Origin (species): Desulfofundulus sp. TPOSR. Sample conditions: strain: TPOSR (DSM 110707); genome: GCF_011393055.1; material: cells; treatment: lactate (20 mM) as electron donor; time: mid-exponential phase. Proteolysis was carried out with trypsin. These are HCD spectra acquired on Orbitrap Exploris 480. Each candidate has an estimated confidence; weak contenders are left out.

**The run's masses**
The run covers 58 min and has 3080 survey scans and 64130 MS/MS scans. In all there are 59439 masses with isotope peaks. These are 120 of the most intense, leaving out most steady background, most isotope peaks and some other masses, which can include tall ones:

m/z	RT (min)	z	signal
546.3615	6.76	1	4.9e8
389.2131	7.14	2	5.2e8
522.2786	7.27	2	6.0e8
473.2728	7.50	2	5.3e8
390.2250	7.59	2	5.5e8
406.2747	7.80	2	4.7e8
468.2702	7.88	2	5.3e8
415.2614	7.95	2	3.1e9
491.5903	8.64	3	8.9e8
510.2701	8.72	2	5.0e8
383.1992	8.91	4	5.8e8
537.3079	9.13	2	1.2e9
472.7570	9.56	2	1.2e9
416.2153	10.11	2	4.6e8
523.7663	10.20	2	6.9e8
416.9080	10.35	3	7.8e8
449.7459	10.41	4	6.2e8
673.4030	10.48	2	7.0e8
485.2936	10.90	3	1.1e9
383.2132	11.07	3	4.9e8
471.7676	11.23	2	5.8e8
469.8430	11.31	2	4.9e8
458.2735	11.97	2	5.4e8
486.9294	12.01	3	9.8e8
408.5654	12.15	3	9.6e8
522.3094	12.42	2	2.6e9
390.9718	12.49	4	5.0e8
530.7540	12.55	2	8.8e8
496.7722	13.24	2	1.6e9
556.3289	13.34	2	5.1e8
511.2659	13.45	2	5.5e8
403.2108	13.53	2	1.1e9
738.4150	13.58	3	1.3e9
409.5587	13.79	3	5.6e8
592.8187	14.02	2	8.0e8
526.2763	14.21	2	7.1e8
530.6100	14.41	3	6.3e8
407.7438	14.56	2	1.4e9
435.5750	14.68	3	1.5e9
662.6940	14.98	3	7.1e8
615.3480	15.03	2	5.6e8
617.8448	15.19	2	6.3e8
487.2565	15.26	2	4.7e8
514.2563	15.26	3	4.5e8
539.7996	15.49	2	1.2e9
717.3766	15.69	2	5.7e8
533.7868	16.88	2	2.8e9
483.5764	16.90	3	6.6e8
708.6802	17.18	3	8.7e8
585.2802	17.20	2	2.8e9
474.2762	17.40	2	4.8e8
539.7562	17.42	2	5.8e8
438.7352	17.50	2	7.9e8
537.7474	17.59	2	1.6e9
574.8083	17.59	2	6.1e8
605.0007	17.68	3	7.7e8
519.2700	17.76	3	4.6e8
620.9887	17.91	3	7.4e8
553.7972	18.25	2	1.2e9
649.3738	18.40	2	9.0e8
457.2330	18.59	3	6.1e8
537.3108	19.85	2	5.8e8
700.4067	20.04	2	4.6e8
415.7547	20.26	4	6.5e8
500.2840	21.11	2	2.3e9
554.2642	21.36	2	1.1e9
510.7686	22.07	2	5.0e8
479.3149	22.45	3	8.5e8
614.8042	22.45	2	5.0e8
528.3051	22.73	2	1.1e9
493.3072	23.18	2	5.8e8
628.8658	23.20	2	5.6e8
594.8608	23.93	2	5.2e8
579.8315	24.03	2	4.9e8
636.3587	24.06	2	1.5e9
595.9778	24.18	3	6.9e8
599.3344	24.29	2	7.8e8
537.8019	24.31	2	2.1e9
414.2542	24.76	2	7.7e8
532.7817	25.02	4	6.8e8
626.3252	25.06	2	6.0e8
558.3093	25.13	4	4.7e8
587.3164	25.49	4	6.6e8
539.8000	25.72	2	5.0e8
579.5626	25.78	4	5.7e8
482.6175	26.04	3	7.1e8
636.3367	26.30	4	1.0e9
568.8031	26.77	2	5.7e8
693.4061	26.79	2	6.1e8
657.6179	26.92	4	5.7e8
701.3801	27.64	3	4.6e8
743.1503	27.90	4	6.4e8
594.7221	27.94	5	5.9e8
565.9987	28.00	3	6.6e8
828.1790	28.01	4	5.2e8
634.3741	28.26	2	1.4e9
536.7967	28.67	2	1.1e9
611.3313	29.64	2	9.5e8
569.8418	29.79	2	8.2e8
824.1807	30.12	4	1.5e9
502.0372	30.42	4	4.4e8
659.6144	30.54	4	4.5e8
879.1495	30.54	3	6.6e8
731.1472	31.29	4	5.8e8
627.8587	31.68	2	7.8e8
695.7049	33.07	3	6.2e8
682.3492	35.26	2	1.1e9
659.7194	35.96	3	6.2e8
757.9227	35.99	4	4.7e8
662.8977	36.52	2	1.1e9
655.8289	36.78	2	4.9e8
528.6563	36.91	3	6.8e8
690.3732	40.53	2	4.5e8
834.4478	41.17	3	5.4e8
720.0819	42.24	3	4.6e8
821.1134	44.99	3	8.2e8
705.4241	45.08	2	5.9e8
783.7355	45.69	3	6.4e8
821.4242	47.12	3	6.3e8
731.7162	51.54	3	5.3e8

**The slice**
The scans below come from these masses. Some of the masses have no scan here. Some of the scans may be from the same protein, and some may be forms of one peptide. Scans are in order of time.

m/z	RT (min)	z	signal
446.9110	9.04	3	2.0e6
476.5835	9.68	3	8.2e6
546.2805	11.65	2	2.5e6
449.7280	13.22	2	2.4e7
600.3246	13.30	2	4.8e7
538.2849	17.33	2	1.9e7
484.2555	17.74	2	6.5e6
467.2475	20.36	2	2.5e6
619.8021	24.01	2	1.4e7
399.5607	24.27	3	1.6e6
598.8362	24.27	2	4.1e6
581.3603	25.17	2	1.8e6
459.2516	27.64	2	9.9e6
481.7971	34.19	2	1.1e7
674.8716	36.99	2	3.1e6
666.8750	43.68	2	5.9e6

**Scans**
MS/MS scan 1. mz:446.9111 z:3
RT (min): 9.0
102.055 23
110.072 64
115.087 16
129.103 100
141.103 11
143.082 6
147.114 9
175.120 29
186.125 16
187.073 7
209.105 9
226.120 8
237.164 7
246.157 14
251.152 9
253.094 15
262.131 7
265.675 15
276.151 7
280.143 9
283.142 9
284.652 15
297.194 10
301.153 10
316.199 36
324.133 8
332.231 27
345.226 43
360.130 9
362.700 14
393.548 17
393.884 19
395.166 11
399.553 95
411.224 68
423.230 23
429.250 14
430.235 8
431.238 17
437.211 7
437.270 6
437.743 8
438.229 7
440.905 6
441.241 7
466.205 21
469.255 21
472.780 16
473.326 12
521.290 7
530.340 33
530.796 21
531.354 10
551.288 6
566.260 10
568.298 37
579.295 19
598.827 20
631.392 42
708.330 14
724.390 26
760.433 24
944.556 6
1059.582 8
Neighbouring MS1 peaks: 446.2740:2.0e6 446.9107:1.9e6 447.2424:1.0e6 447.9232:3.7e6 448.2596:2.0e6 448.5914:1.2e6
Best hit: AAHDALEASKVAR
Probability correct: 0.99
Fragment ions: 102.06 (imm. E) | 110.07 (imm. H) | 115.09 (a2) | 143.08 (b2) | 175.12 (y1) | 237.16 (y4 2+) | 246.16 (y2) | 262.13 (b3-H2O) | 280.14 (b3) | 316.20 (y6 2+) | 324.13 (internal AHD) | 345.23 (y3) | 395.17 (b4) | 399.55 (y11 3+) | 423.23 (y12 3+) | 437.27 (y8 2+) | 440.91 (parent-H2O 3+) | 441.24 (parent-NH3 3+) | 466.21 (b5) | 472.78 (y9 2+) | 473.33 (y4) | 521.29 (y10-H2O 2+) | 579.30 (b6) | 598.83 (y11 2+) | 631.39 (y6) | 708.33 (b7) | 760.43 (y7) | 944.56 (y9) | 1059.58 (y10)

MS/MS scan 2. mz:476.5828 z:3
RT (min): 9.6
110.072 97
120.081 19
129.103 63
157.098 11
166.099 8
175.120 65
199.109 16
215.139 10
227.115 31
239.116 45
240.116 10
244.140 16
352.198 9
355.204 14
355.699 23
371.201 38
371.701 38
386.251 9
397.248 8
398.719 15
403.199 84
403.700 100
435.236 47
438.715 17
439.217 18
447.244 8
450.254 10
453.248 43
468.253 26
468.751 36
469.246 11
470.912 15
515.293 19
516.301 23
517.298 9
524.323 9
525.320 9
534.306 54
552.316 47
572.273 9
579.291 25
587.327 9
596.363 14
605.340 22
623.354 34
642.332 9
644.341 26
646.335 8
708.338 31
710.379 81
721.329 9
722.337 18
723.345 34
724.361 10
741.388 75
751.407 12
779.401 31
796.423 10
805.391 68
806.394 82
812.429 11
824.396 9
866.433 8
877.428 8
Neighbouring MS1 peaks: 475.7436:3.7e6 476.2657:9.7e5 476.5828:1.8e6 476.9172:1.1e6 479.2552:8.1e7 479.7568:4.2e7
Best hit: HTLTVAPEEM[+15.9949]KR
Probability correct: 0.99
Fragment ions: 110.07 (imm. H) | 175.12 (y1) | 215.14 (internal TL) | 239.12 (b2) | 352.20 (b3) | 371.20 (y6-CH4SO 2+) | 386.25 (y3-CH4SO) | 403.20 (y6 2+) | 435.24 (b4-H2O) | 438.72 (y7 2+) | 439.22 (y7 2+ isotope) | 450.25 (y3) | 453.25 (b4) | 470.91 (parent-NH3 3+) | 515.29 (y4-CH4SO) | 524.32 (a5) | 534.31 (b5-H2O) | 552.32 (b5) | 579.29 (y4) | 605.34 (b6-H2O) | 623.35 (b6) | 644.34 (y5-CH4SO) | 708.34 (y5) | 741.39 (y6-CH4SO) | 805.39 (y6) | 812.43 (y7-CH4SO)

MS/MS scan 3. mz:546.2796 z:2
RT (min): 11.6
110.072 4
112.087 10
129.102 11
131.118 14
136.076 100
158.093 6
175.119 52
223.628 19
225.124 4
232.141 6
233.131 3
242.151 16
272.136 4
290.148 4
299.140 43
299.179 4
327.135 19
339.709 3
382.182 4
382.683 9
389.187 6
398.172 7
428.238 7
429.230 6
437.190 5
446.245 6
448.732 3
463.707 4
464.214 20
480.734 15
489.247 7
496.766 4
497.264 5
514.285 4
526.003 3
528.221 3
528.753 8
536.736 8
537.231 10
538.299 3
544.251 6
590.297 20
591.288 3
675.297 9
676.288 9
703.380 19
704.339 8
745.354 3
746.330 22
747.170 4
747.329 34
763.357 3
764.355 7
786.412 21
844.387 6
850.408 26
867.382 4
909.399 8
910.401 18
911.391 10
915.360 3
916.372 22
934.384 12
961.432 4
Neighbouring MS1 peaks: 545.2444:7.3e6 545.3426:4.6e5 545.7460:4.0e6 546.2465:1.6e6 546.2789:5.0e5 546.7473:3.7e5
Best hit: LQM[+15.9949]ITQEGR
Probability correct: 0.99
Fragment ions: 112.09 (imm. R-NH3) | 158.09 (y1-NH3) | 175.12 (y1) | 225.12 (b2-NH3) | 232.14 (y2) | 242.15 (b2) | 389.19 (b3) | 480.73 (y8-H2O 2+) | 489.25 (y4) | 514.29 (parent-CH4SO 2+) | 590.30 (y5) | 703.38 (y6) | 786.41 (y7-CH4SO) | 850.41 (y7) | 961.43 (y8-NH3)

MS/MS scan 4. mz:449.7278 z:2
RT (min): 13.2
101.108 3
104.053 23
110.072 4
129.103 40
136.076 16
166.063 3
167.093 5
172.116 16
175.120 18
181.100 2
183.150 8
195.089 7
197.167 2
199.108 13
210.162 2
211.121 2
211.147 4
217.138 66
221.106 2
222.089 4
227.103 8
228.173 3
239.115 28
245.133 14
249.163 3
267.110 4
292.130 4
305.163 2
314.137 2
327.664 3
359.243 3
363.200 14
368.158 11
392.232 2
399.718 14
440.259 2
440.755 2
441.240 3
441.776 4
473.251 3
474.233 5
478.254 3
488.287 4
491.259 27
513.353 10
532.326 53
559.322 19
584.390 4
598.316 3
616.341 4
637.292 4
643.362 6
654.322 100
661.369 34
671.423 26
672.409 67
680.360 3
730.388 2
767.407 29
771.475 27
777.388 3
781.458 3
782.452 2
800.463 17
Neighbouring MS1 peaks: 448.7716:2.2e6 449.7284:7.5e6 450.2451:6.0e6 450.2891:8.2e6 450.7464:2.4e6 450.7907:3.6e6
Best hit: MLYQSTR
Probability correct: 0.99
Fragment ions: 104.05 (imm. M) | 136.08 (imm. Y) | 175.12 (y1) | 217.14 (a2) | 245.13 (b2) | 327.66 (y5 2+) | 363.20 (y3) | 473.25 (y4-H2O) | 474.23 (y4-NH3) | 491.26 (y4) | 637.29 (y5-NH3) | 654.32 (y5) | 767.41 (y6)

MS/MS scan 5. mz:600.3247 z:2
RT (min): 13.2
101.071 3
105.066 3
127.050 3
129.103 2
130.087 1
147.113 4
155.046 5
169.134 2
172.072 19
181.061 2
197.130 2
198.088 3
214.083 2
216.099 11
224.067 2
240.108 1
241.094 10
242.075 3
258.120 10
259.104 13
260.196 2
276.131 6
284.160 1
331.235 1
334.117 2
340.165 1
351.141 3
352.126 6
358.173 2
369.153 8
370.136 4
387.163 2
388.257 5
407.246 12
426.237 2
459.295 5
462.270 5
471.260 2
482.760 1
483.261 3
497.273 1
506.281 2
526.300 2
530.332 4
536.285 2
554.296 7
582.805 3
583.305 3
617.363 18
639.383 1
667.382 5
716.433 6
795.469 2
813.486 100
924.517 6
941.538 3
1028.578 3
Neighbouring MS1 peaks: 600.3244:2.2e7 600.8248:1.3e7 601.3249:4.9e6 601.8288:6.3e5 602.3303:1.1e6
Best hit: GNSQPVSAAGAIK
Probability correct: 0.99
Fragment ions: 101.07 (imm. Q) | 129.10 (y1-H2O) | 130.09 (y1-NH3) | 147.11 (y1) | 155.05 (b2-NH3) | 169.13 (internal PV-CO) | 172.07 (b2) | 197.13 (internal PV) | 198.09 (internal SQ-H2O) | 216.10 (internal SQ) | 241.09 (b3-H2O) | 242.08 (b3-NH3) | 259.10 (b3) | 260.20 (y2) | 284.16 (internal PVS) | 331.24 (y3) | 369.15 (b4-H2O) | 370.14 (b4-NH3) | 387.16 (b4) | 388.26 (y4) | 407.25 (y9 2+) | 426.24 (internal PVSAA) | 459.30 (y5) | 462.27 (y10-H2O 2+) | 483.26 (internal PVSAAG) | 506.28 (y11-NH3 2+) | 530.33 (y6) | 617.36 (y7) | 716.43 (y8) | 795.47 (y9-H2O) | 813.49 (y9) | 924.52 (y10-NH3) | 941.54 (y10) | 1028.58 (y11)

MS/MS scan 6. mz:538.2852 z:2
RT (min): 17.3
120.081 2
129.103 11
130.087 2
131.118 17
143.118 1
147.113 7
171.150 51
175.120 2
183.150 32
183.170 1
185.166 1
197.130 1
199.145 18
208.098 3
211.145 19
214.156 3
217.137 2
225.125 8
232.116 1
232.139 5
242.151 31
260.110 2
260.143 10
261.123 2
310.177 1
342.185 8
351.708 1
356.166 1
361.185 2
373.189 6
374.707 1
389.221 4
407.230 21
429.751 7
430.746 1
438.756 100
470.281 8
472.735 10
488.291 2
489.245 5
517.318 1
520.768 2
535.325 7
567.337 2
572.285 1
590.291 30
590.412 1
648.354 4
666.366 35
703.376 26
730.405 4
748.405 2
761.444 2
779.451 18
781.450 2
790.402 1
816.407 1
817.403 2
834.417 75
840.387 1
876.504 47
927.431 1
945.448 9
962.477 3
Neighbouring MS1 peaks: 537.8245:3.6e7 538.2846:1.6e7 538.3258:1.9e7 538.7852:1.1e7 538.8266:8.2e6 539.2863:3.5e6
Against scan 3, the neutral mass is about 15.99 Da lighter. Recurring here: that scan's b2, y1, y2, y4, y5 and y6. Moved by the same mass: scan 3's b3 to 373.19, y7 to 834.42.
Best hit: LQMITQEGR
Probability correct: 0.99
Fragment ions: 175.12 (y1) | 214.16 (a2) | 225.13 (b2-NH3) | 232.14 (y2) | 242.15 (b2) | 356.17 (b3-NH3) | 361.19 (y3) | 373.19 (b3) | 472.74 (y8-H2O 2+) | 489.25 (y4) | 572.29 (y5-H2O) | 590.29 (y5) | 703.38 (y6) | 816.41 (y7-H2O) | 834.42 (y7) | 945.45 (y8-NH3) | 962.48 (y8)
Further peaks fit a co-eluting peptide: VVPIMKPYK, charge 2, m/z 537.82; its peaks: 147.11 (y1) | 199.15 (b2) | 310.18 (y2) | 407.23 (y3) | 535.33 (y4) | 666.37 (y5) | 779.45 (y6) | 876.50 (y7)

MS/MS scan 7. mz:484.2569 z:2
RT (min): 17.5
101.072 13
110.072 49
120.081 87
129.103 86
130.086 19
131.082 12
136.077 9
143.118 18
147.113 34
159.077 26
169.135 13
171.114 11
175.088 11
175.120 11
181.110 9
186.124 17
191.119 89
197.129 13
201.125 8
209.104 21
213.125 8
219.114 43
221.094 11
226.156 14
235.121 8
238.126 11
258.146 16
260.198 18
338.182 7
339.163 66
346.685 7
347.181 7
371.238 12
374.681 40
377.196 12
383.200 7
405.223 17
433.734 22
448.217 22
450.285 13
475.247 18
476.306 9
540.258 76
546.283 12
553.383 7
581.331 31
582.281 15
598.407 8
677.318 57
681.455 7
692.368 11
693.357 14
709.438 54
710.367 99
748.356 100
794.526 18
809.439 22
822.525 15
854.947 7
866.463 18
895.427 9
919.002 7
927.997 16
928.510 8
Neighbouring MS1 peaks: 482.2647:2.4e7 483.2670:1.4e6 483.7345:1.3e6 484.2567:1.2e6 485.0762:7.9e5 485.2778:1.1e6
Best hit: unidentified

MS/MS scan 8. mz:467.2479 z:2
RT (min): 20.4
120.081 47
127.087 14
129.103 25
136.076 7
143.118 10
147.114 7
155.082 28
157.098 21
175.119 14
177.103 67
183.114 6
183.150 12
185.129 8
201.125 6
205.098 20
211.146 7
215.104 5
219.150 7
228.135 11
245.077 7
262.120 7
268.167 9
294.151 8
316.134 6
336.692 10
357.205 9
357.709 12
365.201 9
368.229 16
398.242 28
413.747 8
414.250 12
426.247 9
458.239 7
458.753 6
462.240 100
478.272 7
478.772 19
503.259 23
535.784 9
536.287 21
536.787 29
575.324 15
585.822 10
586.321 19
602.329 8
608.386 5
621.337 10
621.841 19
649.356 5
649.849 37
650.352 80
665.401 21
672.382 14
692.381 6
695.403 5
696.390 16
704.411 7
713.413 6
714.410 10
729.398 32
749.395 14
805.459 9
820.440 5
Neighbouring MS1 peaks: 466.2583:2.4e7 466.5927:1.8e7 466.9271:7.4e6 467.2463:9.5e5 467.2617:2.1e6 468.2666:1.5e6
Best hit: GFGPLPAM[+15.9949]K
Probability correct: 0.99
Fragment ions: 120.08 (imm. F) | 129.10 (y1-H2O) | 147.11 (y1) | 177.10 (a2) | 205.10 (b2) | 262.12 (b3) | 268.17 (internal GPL) | 294.15 (y2) | 316.13 (internal PAM[+15.9949]) | 336.69 (y6 2+) | 365.20 (y7 2+) | 398.24 (y4-CH4SO) | 458.24 (parent-H2O 2+) | 462.24 (y4) | 575.32 (y5) | 665.40 (y7-CH4SO) | 672.38 (y6) | 729.40 (y7)

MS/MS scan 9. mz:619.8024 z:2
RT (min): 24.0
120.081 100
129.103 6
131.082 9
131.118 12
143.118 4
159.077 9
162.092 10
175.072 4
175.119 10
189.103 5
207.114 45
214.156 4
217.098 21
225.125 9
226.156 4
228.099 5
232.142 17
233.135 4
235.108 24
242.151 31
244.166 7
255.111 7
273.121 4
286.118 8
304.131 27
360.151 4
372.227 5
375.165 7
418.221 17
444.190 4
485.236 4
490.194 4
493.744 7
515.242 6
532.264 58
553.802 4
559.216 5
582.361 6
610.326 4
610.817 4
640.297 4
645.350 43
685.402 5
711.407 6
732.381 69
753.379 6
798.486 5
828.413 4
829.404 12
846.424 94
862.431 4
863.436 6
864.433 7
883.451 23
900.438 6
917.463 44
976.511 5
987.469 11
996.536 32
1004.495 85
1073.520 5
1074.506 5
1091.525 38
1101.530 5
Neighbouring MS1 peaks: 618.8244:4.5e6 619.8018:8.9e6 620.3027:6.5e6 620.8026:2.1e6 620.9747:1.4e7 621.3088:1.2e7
Best hit: FSSANSINWGR
Probability correct: 0.99
Fragment ions: 120.08 (imm. F) | 131.08 (internal SA-CO) | 159.08 (internal SA) | 175.07 (internal SS) | 175.12 (y1) | 207.11 (a2) | 217.10 (b2-H2O) | 232.14 (y2) | 235.11 (b2) | 255.11 (internal SAN-H2O) | 273.12 (internal SAN) | 304.13 (b3-H2O) | 360.15 (internal SSAN) | 375.17 (b4-H2O) | 418.22 (y3) | 490.19 (b5-NH3) | 493.74 (y9-H2O 2+) | 515.24 (y4-NH3) | 532.26 (y4) | 645.35 (y5) | 732.38 (y6) | 828.41 (y7-H2O) | 829.40 (y7-NH3) | 846.42 (y7) | 900.44 (y8-NH3) | 917.46 (y8) | 987.47 (y9-NH3) | 1004.50 (y9) | 1073.52 (y10-H2O) | 1074.51 (y10-NH3) | 1091.53 (y10)

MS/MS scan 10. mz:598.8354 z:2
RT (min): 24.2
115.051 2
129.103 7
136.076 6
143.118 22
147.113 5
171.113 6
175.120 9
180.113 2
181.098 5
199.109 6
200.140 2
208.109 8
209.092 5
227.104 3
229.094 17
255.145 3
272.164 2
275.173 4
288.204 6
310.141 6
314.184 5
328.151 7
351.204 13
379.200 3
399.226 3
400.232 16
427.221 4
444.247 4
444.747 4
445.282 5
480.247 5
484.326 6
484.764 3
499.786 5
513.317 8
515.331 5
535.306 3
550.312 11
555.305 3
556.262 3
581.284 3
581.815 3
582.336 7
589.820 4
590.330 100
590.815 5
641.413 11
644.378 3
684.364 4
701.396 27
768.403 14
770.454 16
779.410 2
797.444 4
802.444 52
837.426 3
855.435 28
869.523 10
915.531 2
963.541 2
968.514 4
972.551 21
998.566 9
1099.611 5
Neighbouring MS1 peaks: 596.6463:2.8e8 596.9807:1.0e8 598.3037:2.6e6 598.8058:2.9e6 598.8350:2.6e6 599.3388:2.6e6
Best hit: PTEVEKIPGAR
Probability correct: 0.99
Fragment ions: 171.11 (a2) | 175.12 (y1) | 181.10 (b2-H2O) | 199.11 (b2) | 310.14 (b3-H2O) | 328.15 (b3) | 399.23 (b7 2+) | 400.23 (y4) | 427.22 (b4) | 499.79 (y9 2+) | 513.32 (y5) | 550.31 (y10 2+) | 556.26 (b5) | 590.33 (parent-NH3 2+) | 641.41 (y6) | 684.36 (b6) | 770.45 (y7) | 797.44 (b7) | 869.52 (y8) | 998.57 (y9) | 1099.61 (y10)

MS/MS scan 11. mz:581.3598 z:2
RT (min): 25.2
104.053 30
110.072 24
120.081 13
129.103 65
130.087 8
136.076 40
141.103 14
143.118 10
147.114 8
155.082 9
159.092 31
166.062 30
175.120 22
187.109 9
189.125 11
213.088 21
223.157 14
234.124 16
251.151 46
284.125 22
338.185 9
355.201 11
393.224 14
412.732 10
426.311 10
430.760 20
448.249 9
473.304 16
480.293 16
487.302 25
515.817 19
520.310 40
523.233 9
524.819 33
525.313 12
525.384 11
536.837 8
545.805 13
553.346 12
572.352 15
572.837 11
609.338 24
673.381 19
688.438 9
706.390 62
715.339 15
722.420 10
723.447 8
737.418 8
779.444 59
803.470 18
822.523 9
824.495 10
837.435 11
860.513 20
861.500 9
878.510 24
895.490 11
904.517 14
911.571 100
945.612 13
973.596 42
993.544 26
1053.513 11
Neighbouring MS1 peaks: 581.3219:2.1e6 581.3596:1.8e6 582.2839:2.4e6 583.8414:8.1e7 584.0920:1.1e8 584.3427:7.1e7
Best hit: IHSVRLPGLVA
Probability correct: 0.99
Fragment ions: 110.07 (imm. H) | 189.13 (y2) | 223.16 (a2) | 251.15 (b2) | 338.19 (b3) | 430.76 (b8 2+) | 487.30 (b9 2+) | 515.82 (y10-H2O 2+) | 524.82 (y10 2+) | 536.84 (b10 2+) | 572.35 (parent-H2O 2+) | 860.51 (b8) | 911.57 (y9) | 973.60 (b9)

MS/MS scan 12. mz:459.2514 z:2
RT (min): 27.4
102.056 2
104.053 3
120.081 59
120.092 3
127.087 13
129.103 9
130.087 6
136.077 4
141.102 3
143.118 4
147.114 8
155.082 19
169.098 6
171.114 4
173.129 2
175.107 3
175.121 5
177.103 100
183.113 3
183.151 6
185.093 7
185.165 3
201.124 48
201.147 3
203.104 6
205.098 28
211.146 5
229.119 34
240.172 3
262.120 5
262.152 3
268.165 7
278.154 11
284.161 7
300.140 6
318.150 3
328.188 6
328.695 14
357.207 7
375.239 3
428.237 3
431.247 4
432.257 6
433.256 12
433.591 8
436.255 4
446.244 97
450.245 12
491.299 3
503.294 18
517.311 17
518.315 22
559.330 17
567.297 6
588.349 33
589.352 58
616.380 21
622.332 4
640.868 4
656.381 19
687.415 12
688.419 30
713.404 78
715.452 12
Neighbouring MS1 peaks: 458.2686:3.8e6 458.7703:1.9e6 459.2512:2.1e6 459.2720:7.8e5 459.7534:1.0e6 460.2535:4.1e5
Against scan 8, this peptide measures about 15.99 Da lighter. Recurring here: that scan's b2, b3 and y1. Moved by the same mass, divided by the ion's charge: scan 8's y2 to 278.15, y4 to 446.24, y5 to 559.33, y6 to 656.38, y6 2+ to 328.70.
Best hit: GFGPLPAMK
Probability correct: 0.99
Fragment ions: 104.05 (imm. M) | 120.08 (imm. F) | 127.09 (internal GP-CO) | 129.10 (y1-H2O) | 130.09 (y1-NH3) | 141.10 (internal PA-CO) | 147.11 (y1) | 155.08 (internal GP) | 169.10 (internal PA) | 177.10 (a2) | 183.15 (internal PL-CO) | 205.10 (b2) | 211.15 (internal PL) | 262.12 (b3) | 268.17 (internal GPL) | 278.15 (y2) | 300.14 (internal PAM) | 328.70 (y6 2+) | 357.21 (y7 2+) | 428.24 (y4-H2O) | 446.24 (y4) | 450.25 (parent-H2O 2+) | 559.33 (y5) | 622.33 (b7-H2O) | 656.38 (y6) | 713.40 (y7)
Further peaks fit a co-eluting peptide: DLVAAALSR, charge 2, m/z 458.27; its peaks: 175.12 (y1) | 229.12 (b2) | 262.15 (y2) | 328.19 (b3) | 375.24 (y3) | 517.31 (y5) | 588.35 (y6) | 687.42 (y7)

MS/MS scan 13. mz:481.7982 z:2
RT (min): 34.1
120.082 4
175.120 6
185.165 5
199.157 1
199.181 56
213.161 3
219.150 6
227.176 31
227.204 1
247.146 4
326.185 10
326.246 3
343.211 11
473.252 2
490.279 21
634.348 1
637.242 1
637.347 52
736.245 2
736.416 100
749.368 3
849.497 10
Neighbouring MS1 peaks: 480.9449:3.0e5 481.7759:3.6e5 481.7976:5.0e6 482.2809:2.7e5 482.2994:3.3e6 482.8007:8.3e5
Best hit: IIVFFPAR
Probability correct: 0.99
Fragment ions: 120.08 (imm. F) | 175.12 (y1) | 185.17 (internal IV-CO) | 199.18 (a2) | 213.16 (internal IV) | 219.15 (internal VF-CO) | 227.18 (b2) | 247.15 (internal VF) | 326.19 (y3-NH3) | 326.25 (b3) | 343.21 (y3) | 473.25 (y4-NH3) | 490.28 (y4) | 637.35 (y5) | 736.42 (y6) | 849.50 (y7)

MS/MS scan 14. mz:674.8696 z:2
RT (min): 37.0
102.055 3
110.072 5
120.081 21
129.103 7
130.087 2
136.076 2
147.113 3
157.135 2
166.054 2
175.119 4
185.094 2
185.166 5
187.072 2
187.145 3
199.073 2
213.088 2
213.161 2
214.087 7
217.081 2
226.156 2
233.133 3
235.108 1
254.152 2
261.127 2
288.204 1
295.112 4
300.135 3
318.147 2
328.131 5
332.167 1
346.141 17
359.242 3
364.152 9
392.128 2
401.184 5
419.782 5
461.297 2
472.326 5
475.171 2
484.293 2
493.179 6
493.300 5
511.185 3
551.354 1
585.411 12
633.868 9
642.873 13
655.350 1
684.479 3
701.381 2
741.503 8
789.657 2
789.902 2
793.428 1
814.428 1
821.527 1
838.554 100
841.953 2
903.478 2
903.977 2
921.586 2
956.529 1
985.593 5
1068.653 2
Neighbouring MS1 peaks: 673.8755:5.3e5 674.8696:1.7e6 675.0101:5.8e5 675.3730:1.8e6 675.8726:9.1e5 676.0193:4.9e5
Best hit: ESFM[+15.9949]PGVLLAIR
Probability correct: 0.99
Fragment ions: 102.06 (a1) | 120.08 (imm. F) | 175.12 (y1) | 185.17 (internal VL-CO) | 199.07 (b2-H2O) | 213.16 (internal VL) | 217.08 (b2) | 235.11 (internal SF) | 254.15 (internal PGV) | 288.20 (y2) | 295.11 (internal FM[+15.9949]) | 346.14 (b3-H2O) | 359.24 (y3) | 364.15 (b3) | 401.18 (internal M[+15.9949]PGV) | 419.78 (y8 2+) | 461.30 (y9-CH4SO 2+) | 472.33 (y4) | 493.18 (b4-H2O) | 493.30 (y9 2+) | 511.19 (b4) | 551.35 (internal PGVLLA) | 585.41 (y5) | 642.87 (parent-CH4SO 2+) | 684.48 (y6) | 741.50 (y7) | 821.53 (y8-NH3) | 838.55 (y8) | 921.59 (y9-CH4SO) | 985.59 (y9) | 1068.65 (y10-CH4SO)

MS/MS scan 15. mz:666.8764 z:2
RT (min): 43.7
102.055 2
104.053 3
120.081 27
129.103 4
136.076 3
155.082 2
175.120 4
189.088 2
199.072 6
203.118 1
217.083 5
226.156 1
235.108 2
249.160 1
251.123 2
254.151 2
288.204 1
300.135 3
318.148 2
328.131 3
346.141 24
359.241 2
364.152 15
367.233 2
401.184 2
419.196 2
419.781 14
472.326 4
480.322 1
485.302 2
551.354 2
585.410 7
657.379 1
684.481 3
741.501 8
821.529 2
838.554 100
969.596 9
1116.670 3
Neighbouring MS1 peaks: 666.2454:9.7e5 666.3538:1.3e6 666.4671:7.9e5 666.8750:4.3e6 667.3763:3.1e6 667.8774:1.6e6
Compared with scan 14, the neutral mass is about 15.99 Da lighter. The peaks in common include scan 14's y2, y3, y4, y5, y6, y7, y8 and y8 2+. Shifted by that mass, divided by the ion's charge: that scan's y9 to 969.60, y9 2+ to 485.30.
Best hit: ESFMPGVLLAIR
Probability correct: 0.99
Fragment ions: 102.06 (a1) | 104.05 (imm. M) | 120.08 (imm. F) | 155.08 (internal PG) | 175.12 (y1) | 189.09 (a2) | 199.07 (b2-H2O) | 217.08 (b2) | 235.11 (internal SF) | 254.15 (internal PGV) | 288.20 (y2) | 346.14 (b3-H2O) | 359.24 (y3) | 364.15 (b3) | 367.23 (internal PGVL) | 419.78 (y8 2+) | 472.33 (y4) | 480.32 (internal PGVLL) | 485.30 (y9 2+) | 551.35 (internal PGVLLA) | 585.41 (y5) | 684.48 (y6) | 741.50 (y7) | 821.53 (y8-NH3) | 838.55 (y8) | 969.60 (y9) | 1116.67 (y10)

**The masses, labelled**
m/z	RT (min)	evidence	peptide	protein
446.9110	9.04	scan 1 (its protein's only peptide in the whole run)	AAHDALEASKVAR	DNA-binding transcriptional regulator, LysR family (A0A1M6EMM2) (rests on one peptide)
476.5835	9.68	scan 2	HTLTVAPEEM[+15.9949]KR	Threonine synthase (A0A1M6ALV0)
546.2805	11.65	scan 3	LQM[+15.9949]ITQEGR	Threonine synthase (A0A1M6ALV0)
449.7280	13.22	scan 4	MLYQSTR	Threonine synthase (A0A1M6ALV0)
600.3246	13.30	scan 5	GNSQPVSAAGAIK	Threonine synthase (A0A1M6ALV0)
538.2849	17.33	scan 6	LQMITQEGR	Threonine synthase (A0A1M6ALV0)
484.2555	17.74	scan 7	unknown	-
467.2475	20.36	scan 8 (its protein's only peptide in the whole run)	GFGPLPAM[+15.9949]K	larC (rests on one peptide)
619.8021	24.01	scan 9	FSSANSINWGR	Threonine synthase (A0A1M6ALV0)
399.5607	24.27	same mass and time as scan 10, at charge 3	PTEVEKIPGAR	dapB
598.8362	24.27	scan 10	PTEVEKIPGAR	dapB
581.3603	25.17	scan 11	IHSVRLPGLVA	dapB
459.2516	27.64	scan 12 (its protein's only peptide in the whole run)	GFGPLPAMK	larC (rests on one peptide)
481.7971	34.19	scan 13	IIVFFPAR	Threonine synthase (A0A1M6ALV0)
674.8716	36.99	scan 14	ESFM[+15.9949]PGVLLAIR	dapB
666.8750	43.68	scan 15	ESFMPGVLLAIR	dapB

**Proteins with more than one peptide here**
- Scans 2, 3, 4, 5, 6, 9 and 13: 6 peptides of Threonine synthase (SAMN02745219_00187, A0A1M6ALV0, Desulfofundulus thermosubterraneus). These scans cover residues 1-20, 163-170, 178-186, 224-234 and 480-491 of its 501 residues.
- Scans 10, 11, 14 and 15: 3 peptides of 4-hydroxy-tetrahydrodipicolinate reductase (dapB, A0A1M6B6A5, Desulfofundulus thermosubterraneus). These scans cover residues 172-182, 192-202 and 225-236 of its 254 residues.